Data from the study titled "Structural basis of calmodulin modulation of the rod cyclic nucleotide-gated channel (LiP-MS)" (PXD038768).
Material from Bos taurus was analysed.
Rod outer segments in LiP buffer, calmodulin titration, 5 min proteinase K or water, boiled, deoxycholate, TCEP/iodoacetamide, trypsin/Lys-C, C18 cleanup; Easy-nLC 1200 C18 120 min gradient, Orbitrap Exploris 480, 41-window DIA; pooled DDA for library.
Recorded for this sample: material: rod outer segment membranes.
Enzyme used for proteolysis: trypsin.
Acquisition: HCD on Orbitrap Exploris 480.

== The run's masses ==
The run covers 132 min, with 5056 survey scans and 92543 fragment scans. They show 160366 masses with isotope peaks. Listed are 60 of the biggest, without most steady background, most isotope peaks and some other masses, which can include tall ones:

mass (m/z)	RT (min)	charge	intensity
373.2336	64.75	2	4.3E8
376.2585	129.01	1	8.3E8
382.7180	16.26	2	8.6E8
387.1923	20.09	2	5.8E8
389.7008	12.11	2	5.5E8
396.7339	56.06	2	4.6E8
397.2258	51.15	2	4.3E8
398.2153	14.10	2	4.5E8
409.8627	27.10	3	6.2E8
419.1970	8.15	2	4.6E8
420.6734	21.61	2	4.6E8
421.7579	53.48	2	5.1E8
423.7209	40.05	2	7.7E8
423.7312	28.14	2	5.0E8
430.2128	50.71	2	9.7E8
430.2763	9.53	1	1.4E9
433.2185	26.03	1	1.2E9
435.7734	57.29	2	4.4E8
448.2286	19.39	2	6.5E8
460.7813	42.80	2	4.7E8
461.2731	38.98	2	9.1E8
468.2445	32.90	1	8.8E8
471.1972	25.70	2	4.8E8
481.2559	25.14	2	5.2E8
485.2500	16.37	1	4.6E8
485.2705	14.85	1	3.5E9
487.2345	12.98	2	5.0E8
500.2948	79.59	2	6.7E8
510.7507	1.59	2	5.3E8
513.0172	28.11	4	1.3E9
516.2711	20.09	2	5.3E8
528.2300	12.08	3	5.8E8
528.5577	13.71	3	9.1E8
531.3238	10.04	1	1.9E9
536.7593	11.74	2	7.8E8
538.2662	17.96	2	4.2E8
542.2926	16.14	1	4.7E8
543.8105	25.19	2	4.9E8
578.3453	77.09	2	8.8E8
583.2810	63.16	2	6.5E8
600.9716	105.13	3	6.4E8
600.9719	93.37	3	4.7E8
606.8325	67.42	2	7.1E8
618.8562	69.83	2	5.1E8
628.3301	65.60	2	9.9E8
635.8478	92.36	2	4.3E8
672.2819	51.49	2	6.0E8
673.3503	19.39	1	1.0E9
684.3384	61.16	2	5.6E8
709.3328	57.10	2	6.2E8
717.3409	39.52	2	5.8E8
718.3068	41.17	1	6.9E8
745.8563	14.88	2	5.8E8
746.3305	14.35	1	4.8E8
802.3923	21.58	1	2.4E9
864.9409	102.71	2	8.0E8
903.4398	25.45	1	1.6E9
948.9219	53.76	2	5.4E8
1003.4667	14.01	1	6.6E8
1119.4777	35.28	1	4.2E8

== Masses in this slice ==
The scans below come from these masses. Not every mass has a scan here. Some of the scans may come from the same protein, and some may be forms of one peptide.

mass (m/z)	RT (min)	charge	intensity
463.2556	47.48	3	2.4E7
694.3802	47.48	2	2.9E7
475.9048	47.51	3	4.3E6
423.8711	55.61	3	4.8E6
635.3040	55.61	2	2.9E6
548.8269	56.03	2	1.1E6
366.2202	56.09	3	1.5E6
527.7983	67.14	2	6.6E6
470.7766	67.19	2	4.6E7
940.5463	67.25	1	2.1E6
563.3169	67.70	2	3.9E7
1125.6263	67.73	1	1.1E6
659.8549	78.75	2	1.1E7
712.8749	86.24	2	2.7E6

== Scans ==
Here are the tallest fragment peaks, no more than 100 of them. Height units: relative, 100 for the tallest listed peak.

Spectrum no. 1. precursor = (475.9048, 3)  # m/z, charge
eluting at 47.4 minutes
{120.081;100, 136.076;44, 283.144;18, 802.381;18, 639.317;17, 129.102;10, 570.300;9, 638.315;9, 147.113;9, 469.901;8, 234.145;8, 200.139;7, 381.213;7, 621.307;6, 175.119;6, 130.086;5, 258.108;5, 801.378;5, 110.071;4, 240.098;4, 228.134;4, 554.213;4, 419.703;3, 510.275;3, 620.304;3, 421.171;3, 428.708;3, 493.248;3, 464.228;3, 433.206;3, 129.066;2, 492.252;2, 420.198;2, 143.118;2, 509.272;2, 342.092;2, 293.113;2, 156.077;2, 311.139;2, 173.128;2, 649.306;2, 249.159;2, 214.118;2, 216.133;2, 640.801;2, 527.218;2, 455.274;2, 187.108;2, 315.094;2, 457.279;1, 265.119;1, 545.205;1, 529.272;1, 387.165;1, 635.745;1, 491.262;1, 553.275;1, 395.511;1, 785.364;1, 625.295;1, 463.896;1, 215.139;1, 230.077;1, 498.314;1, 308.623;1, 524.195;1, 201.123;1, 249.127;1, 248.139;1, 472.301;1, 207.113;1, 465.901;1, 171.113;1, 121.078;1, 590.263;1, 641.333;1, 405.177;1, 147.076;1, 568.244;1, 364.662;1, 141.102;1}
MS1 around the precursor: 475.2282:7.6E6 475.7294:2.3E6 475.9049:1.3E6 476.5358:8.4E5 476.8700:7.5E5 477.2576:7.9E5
Ranking:
  RAVAGDASESALLK with a calcium ion in place of two protons (+37.947 Da) (unlocalised) - 40%
  something unlisted - 60%
Source protein: Sodium/potassium-transporting ATPase subunit alpha-1 (ATP1A1, Q08DA1), if the peptide is right
Ion assignments:
y1-H2O+	129.10
b6+	570.30
y1+	147.11
p-H2O+++	469.90
y1-NH3+	130.09
y8-H2O++	419.70
y8++	428.71
y8-NH3++	420.20
b11++	527.22
b5+	455.27
b6-NH3+	553.28
y7+	785.36
b7+	641.33

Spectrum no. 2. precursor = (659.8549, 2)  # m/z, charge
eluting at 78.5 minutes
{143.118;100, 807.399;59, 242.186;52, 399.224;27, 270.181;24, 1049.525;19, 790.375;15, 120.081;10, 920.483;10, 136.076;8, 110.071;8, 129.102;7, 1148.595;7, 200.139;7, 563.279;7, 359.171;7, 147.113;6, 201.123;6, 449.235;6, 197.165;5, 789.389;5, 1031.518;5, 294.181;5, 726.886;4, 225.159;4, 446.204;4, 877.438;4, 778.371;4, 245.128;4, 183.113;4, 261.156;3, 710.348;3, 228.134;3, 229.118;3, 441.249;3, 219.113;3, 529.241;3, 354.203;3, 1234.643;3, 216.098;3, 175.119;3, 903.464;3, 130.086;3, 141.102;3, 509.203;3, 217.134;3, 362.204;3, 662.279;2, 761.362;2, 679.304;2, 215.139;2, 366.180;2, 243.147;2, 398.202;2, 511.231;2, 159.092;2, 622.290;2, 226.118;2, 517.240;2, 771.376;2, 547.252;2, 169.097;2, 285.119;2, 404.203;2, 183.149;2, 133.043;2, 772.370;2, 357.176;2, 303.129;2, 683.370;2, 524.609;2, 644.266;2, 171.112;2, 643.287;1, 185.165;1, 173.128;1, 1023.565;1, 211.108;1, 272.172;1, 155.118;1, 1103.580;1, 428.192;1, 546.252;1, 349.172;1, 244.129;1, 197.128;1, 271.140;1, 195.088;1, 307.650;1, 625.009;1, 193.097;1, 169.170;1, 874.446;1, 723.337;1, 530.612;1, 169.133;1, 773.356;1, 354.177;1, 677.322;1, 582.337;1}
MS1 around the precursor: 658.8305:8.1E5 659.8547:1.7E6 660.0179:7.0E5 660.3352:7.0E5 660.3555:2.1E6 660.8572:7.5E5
Ranking:
  [+57.0215]-IVEIPFNSTNK - 90%
Source protein: Sodium/potassium-transporting ATPase subunit alpha-1 (ATP1A1, Q08DA1)
Ion assignments:
a1+	143.12
y7+	807.40
a2+	242.19
b3+	399.22
b2+	270.18
y9+	1049.53
y7-NH3+	790.38
imm. F	120.08
y8+	920.48
y1-H2O+	129.10
y10+	1148.60
y5+	563.28
internal PFN	359.17
y1+	147.11
internal VE-CO	201.12
y4+	449.24
y7-H2O+	789.39
y9-H2O+	1031.52
internal PFNS	446.20
internal PF	245.13
y2+	261.16
y6+	710.35
internal VE	229.12
internal TN	216.10
y8-NH3+	903.46
y1-NH3+	130.09
internal PF-CO	217.13
y3+	362.20
y2-H2O+	243.15
internal PFNST	547.25
internal NST-H2O	285.12
y7++	404.20
internal NST	303.13
b1+	171.11
internal VE-H2O	211.11
y5-NH3+	546.25
y2-NH3+	244.13

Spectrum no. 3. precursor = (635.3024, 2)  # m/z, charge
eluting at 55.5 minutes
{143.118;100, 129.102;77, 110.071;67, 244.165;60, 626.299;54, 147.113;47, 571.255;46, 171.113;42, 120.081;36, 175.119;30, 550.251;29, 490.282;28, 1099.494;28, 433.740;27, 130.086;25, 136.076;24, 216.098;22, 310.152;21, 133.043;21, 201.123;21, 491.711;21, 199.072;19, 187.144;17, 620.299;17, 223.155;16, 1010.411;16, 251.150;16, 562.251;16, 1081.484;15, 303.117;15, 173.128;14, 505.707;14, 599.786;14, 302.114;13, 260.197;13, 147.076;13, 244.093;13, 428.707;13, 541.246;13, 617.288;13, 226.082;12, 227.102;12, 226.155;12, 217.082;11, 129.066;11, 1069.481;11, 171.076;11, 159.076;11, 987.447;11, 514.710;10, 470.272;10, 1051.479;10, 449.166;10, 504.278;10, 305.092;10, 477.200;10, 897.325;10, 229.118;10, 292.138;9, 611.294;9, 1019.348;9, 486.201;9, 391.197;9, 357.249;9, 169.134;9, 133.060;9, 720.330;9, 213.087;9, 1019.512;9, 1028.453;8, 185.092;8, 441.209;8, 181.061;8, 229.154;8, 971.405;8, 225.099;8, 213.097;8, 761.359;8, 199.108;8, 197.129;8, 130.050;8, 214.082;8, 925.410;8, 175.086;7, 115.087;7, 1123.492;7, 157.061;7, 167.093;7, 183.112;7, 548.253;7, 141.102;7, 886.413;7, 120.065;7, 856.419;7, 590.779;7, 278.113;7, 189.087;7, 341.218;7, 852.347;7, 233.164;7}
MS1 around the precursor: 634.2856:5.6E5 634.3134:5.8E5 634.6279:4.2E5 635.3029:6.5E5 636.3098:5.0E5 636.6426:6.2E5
Ranking:
  AVAGDASESALLK with a calcium ion in place of two protons (+37.947 Da); the site is not settled - 90%
Source protein: Sodium/potassium-transporting ATPase subunit alpha-1 (ATP1A1, Q08DA1)
Ion assignments:
a2+	143.12
y1-H2O+	129.10
p-H2O++	626.30
y1+	147.11
b2+	171.11
y11++	550.25
y11+	1099.49
y1-NH3+	130.09
b11+	1010.41
y11-H2O+	1081.48
y12++	599.79
y2+	260.20
internal AGD	244.09
y8++	428.71
y11-H2O++	541.25
b10+	897.33
y10+	1028.45
b12+	1123.49
y12-H2O++	590.78

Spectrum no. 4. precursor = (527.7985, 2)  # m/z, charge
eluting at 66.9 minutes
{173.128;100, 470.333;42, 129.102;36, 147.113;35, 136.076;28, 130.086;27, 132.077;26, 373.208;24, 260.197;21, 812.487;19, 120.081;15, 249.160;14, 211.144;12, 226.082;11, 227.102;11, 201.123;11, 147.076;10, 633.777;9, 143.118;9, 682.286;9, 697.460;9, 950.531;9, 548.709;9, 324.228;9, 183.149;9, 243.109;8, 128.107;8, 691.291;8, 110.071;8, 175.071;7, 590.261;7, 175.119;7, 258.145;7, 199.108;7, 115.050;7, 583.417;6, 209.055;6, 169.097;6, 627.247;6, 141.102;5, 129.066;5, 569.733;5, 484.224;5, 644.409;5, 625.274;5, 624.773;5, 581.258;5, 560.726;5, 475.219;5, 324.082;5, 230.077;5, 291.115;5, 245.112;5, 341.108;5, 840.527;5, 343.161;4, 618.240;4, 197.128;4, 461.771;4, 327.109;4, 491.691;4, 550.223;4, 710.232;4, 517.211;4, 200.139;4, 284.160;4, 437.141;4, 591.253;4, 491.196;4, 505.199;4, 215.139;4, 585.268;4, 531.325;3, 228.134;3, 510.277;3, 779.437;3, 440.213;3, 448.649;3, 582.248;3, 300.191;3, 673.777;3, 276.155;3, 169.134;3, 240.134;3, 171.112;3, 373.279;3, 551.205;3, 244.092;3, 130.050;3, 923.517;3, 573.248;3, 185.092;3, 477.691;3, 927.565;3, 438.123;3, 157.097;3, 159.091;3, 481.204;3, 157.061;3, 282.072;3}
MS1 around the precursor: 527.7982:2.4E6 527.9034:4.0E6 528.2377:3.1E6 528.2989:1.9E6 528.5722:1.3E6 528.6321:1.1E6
Ranking:
  NQDNLPILK - 99%
Source protein: Sodium/potassium-transporting ATPase subunit alpha-1 (ATP1A1, Q08DA1)
Ion assignments:
y4+	470.33
y1-H2O+	129.10
y1+	147.11
y1-NH3+	130.09
y2+	260.20
y7+	812.49
b2-NH3+	226.08
y6+	697.46
internal LPI	324.23
b2+	243.11
y5+	583.42
b3-NH3+	341.11
internal DNL	343.16
y8-H2O++	461.77
b5+	585.27
internal DNLP	440.21
y3+	373.28
y8-NH3+	923.52

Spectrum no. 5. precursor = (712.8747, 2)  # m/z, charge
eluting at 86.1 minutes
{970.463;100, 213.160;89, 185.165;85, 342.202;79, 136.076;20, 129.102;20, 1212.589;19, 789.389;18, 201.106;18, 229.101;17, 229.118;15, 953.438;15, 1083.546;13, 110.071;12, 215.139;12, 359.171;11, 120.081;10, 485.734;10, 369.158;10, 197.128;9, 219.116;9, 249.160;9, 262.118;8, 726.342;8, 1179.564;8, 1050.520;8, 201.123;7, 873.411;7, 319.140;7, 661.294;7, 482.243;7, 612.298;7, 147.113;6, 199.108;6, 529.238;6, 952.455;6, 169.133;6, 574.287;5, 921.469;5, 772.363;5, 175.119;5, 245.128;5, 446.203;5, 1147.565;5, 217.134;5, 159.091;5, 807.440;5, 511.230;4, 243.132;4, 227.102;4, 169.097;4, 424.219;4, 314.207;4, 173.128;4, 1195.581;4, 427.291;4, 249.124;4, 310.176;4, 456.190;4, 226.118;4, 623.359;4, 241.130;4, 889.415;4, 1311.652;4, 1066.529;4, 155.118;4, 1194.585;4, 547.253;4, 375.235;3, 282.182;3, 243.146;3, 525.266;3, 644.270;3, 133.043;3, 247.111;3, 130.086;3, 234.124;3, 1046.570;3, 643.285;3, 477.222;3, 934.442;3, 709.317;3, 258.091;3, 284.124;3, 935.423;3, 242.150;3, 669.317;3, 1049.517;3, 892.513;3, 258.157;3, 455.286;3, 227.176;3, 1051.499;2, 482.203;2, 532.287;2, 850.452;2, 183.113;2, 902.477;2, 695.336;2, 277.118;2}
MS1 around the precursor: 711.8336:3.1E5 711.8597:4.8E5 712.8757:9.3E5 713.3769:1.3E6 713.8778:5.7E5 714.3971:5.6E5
Ranking:
  IVEIPFNSTNKY - 99%
Source protein: Sodium/potassium-transporting ATPase subunit alpha-1 (ATP1A1, Q08DA1)
Ion assignments:
y8+	970.46
b2+	213.16
a2+	185.17
b3+	342.20
imm. Y	136.08
y10+	1212.59
internal VE	229.12
y8-NH3+	953.44
y9+	1083.55
internal EI-CO	215.14
internal PFN	359.17
imm. F	120.08
y8++	485.73
internal FN	262.12
y6+	726.34
internal VE-CO	201.12
y7+	873.41
internal PFNSTN	661.29
y5+	612.30
y8-H2O+	952.46
internal PF	245.13
internal PFNS	446.20
internal PF-CO	217.13
internal EI	243.13
y3+	424.22
a3+	314.21
y10-H2O+ M+1	1195.58
a4+	427.29
y2+	310.18
y11+	1311.65
y9-NH3+	1066.53
y10-H2O+	1194.59
internal PFNST	547.25
internal NK	243.15
y4+	525.27
internal FN-CO	234.12
y8-NH3++	477.22
y6-NH3+	709.32
b4+	455.29

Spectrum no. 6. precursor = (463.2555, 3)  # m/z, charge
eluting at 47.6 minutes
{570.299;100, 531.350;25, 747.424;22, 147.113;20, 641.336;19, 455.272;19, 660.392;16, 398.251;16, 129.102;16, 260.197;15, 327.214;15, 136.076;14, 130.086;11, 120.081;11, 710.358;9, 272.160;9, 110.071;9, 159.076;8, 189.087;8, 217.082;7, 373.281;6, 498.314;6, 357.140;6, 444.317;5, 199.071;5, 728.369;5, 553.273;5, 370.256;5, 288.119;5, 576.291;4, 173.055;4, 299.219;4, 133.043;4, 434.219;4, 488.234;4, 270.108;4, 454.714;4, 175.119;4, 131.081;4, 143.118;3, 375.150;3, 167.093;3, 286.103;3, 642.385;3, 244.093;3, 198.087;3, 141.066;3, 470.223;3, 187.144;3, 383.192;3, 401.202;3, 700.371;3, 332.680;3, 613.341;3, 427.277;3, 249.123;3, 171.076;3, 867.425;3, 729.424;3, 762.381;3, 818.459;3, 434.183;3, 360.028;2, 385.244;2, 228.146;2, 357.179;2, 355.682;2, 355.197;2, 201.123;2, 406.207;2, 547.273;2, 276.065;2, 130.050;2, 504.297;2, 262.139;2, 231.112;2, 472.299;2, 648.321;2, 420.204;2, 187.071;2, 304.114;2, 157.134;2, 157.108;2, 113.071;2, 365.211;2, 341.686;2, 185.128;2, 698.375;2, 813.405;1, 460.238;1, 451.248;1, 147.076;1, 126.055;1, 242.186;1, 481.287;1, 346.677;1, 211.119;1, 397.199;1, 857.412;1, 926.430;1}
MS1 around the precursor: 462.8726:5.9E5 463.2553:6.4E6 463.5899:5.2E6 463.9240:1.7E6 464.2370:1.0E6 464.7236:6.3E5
Ranking:
  RAVAGDASESALLK - 99%
Source protein: Sodium/potassium-transporting ATPase subunit alpha-1 (ATP1A1, Q08DA1)
Ion assignments:
b6+	570.30
y5+	531.35
y7+	747.42
y1+	147.11
b7+	641.34
b5+	455.27
y6+	660.39
b4+	398.25
y1-H2O+	129.10
y2+	260.20
b3+	327.21
y1-NH3+	130.09
b8-H2O+	710.36
internal SAL	272.16
internal AS	159.08
internal SE-CO	189.09
internal SE	217.08
y3+	373.28
y4+	444.32
internal SE-H2O	199.07
b8+	728.37
b6-NH3+	553.27
a4+	370.26
internal ASE	288.12
internal GD	173.06
a3+	299.22
internal ASE-H2O	270.11
internal AS-CO	131.08
internal ASES	375.15
internal SES-H2O	286.10
y6-H2O+	642.39
internal AGD	244.09
internal AS-H2O	141.07
y3++	187.14
internal ESAL	401.20
a8+	700.37
a7+	613.34
a5+	427.28
y8+	818.46
internal SALL	385.24
b2+	228.15
b8-H2O++	355.68
b9-H2O++	420.20
internal DA	187.07
internal SES	304.11
internal AL-CO	157.13
y7-H2O++	365.21
internal AL	185.13
y2-H2O+	242.19
b2-NH3+	211.12
b9+	857.41
b10-H2O+	926.43

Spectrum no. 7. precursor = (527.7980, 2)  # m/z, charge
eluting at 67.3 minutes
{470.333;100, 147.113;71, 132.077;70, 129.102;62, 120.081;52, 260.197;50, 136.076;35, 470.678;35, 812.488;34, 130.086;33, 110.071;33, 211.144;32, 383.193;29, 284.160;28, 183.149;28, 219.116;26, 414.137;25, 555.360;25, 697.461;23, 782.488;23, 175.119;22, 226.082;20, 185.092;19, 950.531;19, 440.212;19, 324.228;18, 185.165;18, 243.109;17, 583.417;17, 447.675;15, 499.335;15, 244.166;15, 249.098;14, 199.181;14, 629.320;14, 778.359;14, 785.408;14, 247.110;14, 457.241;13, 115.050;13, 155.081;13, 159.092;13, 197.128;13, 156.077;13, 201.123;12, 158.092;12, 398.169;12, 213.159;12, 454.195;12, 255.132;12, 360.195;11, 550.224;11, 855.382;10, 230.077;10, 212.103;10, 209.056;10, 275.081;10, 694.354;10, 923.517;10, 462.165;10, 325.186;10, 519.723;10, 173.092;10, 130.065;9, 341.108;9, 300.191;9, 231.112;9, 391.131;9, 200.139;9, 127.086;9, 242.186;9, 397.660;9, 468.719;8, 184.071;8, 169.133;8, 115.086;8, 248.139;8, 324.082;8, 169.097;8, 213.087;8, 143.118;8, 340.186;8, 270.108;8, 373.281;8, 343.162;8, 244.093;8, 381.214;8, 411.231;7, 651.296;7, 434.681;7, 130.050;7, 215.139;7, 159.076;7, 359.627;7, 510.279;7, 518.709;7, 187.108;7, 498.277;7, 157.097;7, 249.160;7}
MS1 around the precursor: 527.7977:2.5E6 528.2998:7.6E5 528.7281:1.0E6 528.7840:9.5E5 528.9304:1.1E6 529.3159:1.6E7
The same precursor as scan 4 and at about the same time. The peaks in common include scan 4's b2+, y1+, y2+, y3+, y4+, y5+, y6+ and y7+.
Ranking:
  NQDNLPILK - 99%
Source protein: Sodium/potassium-transporting ATPase subunit alpha-1 (ATP1A1, Q08DA1)
Ion assignments:
y4+	470.33
y1+	147.11
y1-H2O+	129.10
y2+	260.20
y7+	812.49
y1-NH3+	130.09
y6+	697.46
b2-NH3+	226.08
internal DNLP	440.21
internal LPI	324.23
b2+	243.11
y5+	583.42
y8-NH3+	923.52
internal NLP	325.19
b3-NH3+	341.11
y2-H2O+	242.19
y3+	373.28
internal DNL	343.16

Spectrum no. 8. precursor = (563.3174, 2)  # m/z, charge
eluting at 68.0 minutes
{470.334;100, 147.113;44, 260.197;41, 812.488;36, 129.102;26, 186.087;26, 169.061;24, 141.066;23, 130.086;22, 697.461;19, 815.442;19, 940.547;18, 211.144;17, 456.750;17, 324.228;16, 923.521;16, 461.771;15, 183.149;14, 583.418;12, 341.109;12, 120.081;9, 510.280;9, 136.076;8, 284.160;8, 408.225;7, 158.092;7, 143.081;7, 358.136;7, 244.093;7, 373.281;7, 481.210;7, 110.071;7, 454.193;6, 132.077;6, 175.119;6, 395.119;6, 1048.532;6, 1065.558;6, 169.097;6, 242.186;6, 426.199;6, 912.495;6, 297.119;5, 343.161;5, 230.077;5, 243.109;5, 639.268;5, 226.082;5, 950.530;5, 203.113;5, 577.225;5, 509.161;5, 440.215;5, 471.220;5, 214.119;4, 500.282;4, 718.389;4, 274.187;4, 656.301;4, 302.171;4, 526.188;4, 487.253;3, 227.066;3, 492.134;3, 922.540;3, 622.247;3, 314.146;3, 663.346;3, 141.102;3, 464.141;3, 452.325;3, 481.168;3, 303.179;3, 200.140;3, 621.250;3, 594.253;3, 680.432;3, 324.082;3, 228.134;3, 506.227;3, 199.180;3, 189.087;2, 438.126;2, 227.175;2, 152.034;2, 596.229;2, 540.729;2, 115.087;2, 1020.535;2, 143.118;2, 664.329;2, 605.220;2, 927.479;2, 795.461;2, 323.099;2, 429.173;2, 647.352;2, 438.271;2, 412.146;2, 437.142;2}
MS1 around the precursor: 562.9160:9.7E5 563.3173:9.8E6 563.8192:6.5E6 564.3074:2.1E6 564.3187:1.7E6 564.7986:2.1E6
Against scan 4, the neutral mass is about 71.04 Da heavier. The peaks in common include scan 4's y1+, y2+, y3+, y4+, y5+, y6+ and y7+. Shifted by that mass: scan 4's b2+ to 314.15 (b3+ here), b5+ to 656.30 (b6+ here).
Ranking:
  ANQDNLPILK - 99%
Source protein: Sodium/potassium-transporting ATPase subunit alpha-1 (ATP1A1, Q08DA1)
Ion assignments:
y4+	470.33
y1+	147.11
y2+	260.20
y7+	812.49
y1-H2O+	129.10
b2+	186.09
b2-NH3+	169.06
y1-NH3+	130.09
y6+	697.46
y8+	940.55
internal LP	211.14
internal LPI	324.23
y8-NH3+	923.52
y8-H2O++	461.77
internal LP-CO	183.15
y5+	583.42
a2+	158.09
internal NQD	358.14
internal QD	244.09
y3+	373.28
y2-H2O+	242.19
b3-NH3+	297.12
internal DNL	343.16
internal DN	230.08
internal NQ	243.11
b6-NH3+	639.27
internal DNLP	440.22
internal QDNL	471.22
b6+	656.30
b5-NH3+	526.19
y8-H2O+	922.54
b3+	314.15
y4-H2O+	452.33
internal NL-CO	200.14
y6-NH3+	680.43
internal NL	228.13
internal IL-CO	199.18
internal IL	227.18
y7-NH3+	795.46
b4+	429.17
internal NLPI	438.27
b4-NH3+	412.15

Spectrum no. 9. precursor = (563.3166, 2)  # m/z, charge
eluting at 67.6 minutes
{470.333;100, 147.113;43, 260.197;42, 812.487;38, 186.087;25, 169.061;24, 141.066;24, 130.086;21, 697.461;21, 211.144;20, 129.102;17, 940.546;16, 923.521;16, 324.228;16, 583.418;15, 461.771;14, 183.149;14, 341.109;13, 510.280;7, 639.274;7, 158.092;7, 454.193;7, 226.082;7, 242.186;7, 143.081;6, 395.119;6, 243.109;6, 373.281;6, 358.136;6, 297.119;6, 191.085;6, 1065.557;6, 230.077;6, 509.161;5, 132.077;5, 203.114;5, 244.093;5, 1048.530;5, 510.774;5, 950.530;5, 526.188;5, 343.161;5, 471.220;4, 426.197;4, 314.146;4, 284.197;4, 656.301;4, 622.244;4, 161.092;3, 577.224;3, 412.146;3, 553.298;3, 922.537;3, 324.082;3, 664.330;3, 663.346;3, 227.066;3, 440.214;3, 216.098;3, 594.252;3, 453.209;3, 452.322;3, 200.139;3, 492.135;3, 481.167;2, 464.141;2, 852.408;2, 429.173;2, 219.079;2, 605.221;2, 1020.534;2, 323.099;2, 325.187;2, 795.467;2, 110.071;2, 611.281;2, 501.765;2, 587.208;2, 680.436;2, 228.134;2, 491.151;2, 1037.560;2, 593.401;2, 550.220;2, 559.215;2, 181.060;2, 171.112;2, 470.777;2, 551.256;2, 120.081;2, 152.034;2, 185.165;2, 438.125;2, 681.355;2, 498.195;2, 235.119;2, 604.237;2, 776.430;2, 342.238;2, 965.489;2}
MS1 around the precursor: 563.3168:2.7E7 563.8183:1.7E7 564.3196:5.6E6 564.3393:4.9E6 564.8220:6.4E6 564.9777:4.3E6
The same precursor as scan 8 and at about the same time. Shared peaks include that scan's y1+, y2+, y3+, y4+, y5+, y6+, y7+ and y8+.
Ranking:
  ANQDNLPILK - 99%
Source protein: Sodium/potassium-transporting ATPase subunit alpha-1 (ATP1A1, Q08DA1)
Ion assignments:
y4+	470.33
y1+	147.11
y2+	260.20
y7+	812.49
b2+	186.09
b2-NH3+	169.06
y1-NH3+	130.09
y6+	697.46
internal LP	211.14
y1-H2O+	129.10
y8+	940.55
y8-NH3+	923.52
internal LPI	324.23
y5+	583.42
y8-H2O++	461.77
internal LP-CO	183.15
b6-NH3+	639.27
a2+	158.09
y2-H2O+	242.19
internal NQ	243.11
y3+	373.28
internal NQD	358.14
b3-NH3+	297.12
internal DN	230.08
internal QD	244.09
b5-NH3+	526.19
internal DNL	343.16
internal QDNL	471.22
b3+	314.15
b6+	656.30
b4-NH3+	412.15
y8-H2O+	922.54
internal DNLP	440.21
internal QD-CO	216.10
y4-H2O+	452.32
internal NL-CO	200.14
b4+	429.17
internal NLP	325.19
y7-NH3+	795.47
y6-NH3+	680.44
internal NL	228.13
y9-NH3+	1037.56
y8++	470.78

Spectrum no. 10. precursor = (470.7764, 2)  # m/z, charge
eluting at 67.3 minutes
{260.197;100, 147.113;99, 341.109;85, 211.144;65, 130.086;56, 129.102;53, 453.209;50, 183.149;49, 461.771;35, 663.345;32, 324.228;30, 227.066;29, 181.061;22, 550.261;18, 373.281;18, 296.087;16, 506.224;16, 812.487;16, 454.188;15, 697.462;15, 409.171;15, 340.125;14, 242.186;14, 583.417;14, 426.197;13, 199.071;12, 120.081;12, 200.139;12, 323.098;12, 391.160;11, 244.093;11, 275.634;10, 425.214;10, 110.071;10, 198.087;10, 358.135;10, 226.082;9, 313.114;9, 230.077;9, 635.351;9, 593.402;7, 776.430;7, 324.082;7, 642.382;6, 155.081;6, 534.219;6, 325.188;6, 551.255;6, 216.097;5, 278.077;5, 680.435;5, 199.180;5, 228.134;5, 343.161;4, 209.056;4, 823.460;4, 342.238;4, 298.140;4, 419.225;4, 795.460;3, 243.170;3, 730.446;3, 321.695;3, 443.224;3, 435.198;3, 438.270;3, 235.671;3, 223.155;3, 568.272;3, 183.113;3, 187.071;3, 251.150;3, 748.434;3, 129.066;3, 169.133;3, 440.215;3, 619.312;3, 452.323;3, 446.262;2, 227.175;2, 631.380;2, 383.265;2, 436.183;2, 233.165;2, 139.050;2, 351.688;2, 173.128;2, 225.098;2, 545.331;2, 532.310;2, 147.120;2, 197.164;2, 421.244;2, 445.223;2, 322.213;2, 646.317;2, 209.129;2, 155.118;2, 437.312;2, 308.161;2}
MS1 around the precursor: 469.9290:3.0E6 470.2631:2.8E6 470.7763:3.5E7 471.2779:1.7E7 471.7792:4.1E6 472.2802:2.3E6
Compared with scan 7, the neutral mass is about 114.04 Da lighter. Recurring here: scan 7's y1+, y2+, y3+, y5+, y6+ and y7+.
Ranking:
  QDNLPILK - 99%
Source protein: Sodium/potassium-transporting ATPase subunit alpha-1 (ATP1A1, Q08DA1)
Ion assignments:
y2+	260.20
y1+	147.11
b3-NH3+	341.11
internal LP	211.14
y1-NH3+	130.09
y1-H2O+	129.10
b4-H2O+	453.21
internal LP-CO	183.15
p-H2O++	461.77
b6-H2O+	663.35
internal LPI	324.23
b2-NH3+	227.07
b5-H2O+	550.26
y3+	373.28
y7+	812.49
b4-NH3+	454.19
y6+	697.46
b3-H2O+	340.13
y2-H2O+	242.19
y5+	583.42
internal NL-CO	200.14
b2+	244.09
b3+	358.14
b2-H2O+	226.08
internal DN	230.08
b7-H2O+	776.43
internal NLP	325.19
a2+	216.10
y6-NH3+	680.44
internal IL-CO	199.18
internal NL	228.13
internal DNL	343.16
y7-NH3+	795.46
y2-NH3+	243.17
internal NLPI	438.27
y4++	235.67
b5+	568.27
internal DNLP	440.22
y4-H2O+	452.32
internal IL	227.18
internal LPIL	437.31

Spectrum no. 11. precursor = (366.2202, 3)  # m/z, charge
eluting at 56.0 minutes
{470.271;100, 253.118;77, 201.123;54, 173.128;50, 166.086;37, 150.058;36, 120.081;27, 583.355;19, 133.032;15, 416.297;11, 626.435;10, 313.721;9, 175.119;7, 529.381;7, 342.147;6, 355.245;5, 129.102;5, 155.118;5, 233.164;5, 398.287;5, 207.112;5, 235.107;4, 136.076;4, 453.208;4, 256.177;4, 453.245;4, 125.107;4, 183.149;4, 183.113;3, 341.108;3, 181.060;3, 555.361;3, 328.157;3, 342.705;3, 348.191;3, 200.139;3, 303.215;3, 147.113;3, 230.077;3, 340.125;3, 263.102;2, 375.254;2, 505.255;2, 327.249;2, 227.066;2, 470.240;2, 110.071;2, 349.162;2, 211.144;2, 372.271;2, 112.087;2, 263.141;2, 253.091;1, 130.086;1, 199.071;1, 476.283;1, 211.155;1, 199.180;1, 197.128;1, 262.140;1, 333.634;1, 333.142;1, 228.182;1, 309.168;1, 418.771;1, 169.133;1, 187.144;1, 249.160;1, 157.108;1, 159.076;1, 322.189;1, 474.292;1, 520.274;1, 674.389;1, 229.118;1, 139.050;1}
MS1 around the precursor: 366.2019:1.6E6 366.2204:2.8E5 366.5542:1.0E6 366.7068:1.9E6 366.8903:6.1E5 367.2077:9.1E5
Compared with scan 10, this peptide measures about 156.10 Da heavier. Moved by the same mass, divided by the ion's charge: scan 10's y1+ to 303.22 (y2+ here), y2+ to 416.30 (y3+ here), y3+ to 529.38 (y4+ here), y4++ to 313.72 (y5++ here).
Ranking:
  QDNLPILKR - 85%
  something unlisted - 15%
Source protein: Sodium/potassium-transporting ATPase subunit alpha-1 (ATP1A1, Q08DA1)
Ion assignments:
y3+	416.30
y5+	626.44
y5++	313.72
y1+	175.12
y4+	529.38
y3-H2O+	398.29
b4-H2O+	453.21
b3-NH3+	341.11
y3-NH3++	200.14
y2+	303.22
b3-H2O+	340.13
b2-NH3+	227.07
imm. R-NH3	112.09
y8-NH3++	476.28
y7-NH3++	418.77
y1-H2O+	157.11

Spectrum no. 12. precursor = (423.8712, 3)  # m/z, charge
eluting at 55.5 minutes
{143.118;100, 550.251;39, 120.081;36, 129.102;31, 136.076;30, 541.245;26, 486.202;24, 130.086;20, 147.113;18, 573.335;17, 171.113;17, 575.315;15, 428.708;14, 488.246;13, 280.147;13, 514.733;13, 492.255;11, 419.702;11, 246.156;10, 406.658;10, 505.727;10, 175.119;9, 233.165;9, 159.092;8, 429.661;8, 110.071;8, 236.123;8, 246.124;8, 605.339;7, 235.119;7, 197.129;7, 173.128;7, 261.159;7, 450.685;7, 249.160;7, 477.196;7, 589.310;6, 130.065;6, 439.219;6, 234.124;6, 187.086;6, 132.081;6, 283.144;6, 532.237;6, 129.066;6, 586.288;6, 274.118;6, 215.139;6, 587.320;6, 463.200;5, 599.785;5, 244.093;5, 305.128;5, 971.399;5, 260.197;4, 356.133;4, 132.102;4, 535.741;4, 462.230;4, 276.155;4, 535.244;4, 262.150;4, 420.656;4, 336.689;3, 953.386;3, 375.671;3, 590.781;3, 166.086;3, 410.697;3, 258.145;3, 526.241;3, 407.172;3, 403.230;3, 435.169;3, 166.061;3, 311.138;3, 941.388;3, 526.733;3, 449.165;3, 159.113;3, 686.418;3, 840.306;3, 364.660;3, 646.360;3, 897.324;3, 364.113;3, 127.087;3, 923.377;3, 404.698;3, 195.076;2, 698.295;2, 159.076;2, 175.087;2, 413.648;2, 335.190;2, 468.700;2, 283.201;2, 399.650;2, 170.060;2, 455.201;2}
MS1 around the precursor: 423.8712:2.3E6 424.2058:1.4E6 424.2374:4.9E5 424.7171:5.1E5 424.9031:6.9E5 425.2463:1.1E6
The same neutral mass as scan 3, in a different charge state and at about the same time. The peaks in common include scan 3's b2+, b10+, y1+, y2+, y8++, y11++ and y12++.
Ranking:
  AVAGDASESALLK and a calcium ion in place of two protons (+37.947 Da), position not fixed by the fragments - 90%
Source protein: Sodium/potassium-transporting ATPase subunit alpha-1 (ATP1A1, Q08DA1)
Ion assignments:
a2+	143.12
y11++	550.25
y1-H2O+	129.10
y11-H2O++	541.25
y1-NH3+	130.09
y1+	147.11
b2+	171.11
y8++	428.71
y10++	514.73
y8-H2O++	419.70
y10-H2O++	505.73
y12++	599.79
internal AGD	244.09
y2+	260.20
y12-H2O++	590.78
b10+	897.32

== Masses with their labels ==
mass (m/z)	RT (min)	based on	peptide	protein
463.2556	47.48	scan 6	RAVAGDASESALLK	ATP1A1
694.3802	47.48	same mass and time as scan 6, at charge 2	RAVAGDASESALLK	ATP1A1
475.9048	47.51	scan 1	RAVAGDASESALLK plus a calcium ion in place of two protons (+37.947 Da), site not determined (only a guess)	ATP1A1, if the peptide is right
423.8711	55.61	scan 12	AVAGDASESALLK and a calcium ion in place of two protons (+37.947 Da), position not fixed by the fragments	ATP1A1
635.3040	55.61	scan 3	AVAGDASESALLK, carrying a calcium ion in place of two protons (+37.947 Da) at an undetermined site	ATP1A1
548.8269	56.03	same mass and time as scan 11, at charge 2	QDNLPILKR	ATP1A1
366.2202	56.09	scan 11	QDNLPILKR	ATP1A1
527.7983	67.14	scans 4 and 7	NQDNLPILK	ATP1A1
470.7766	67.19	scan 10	QDNLPILK	ATP1A1
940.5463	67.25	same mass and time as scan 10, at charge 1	QDNLPILK	ATP1A1
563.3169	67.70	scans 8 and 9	ANQDNLPILK	ATP1A1
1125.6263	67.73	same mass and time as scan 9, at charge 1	ANQDNLPILK	ATP1A1
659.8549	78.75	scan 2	[+57.0215]-IVEIPFNSTNK	ATP1A1
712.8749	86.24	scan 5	IVEIPFNSTNKY	ATP1A1

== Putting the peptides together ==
- Scans 2, 3, 4, 5, 6, 7, 8, 9, 10, 11 and 12: 8 peptides of Sodium/potassium-transporting ATPase subunit alpha-1 (ATP1A1, Q08DA1). These scans cover residues 433-456 and 475-486 of its 1021 residues. Scan 1 may belong here too.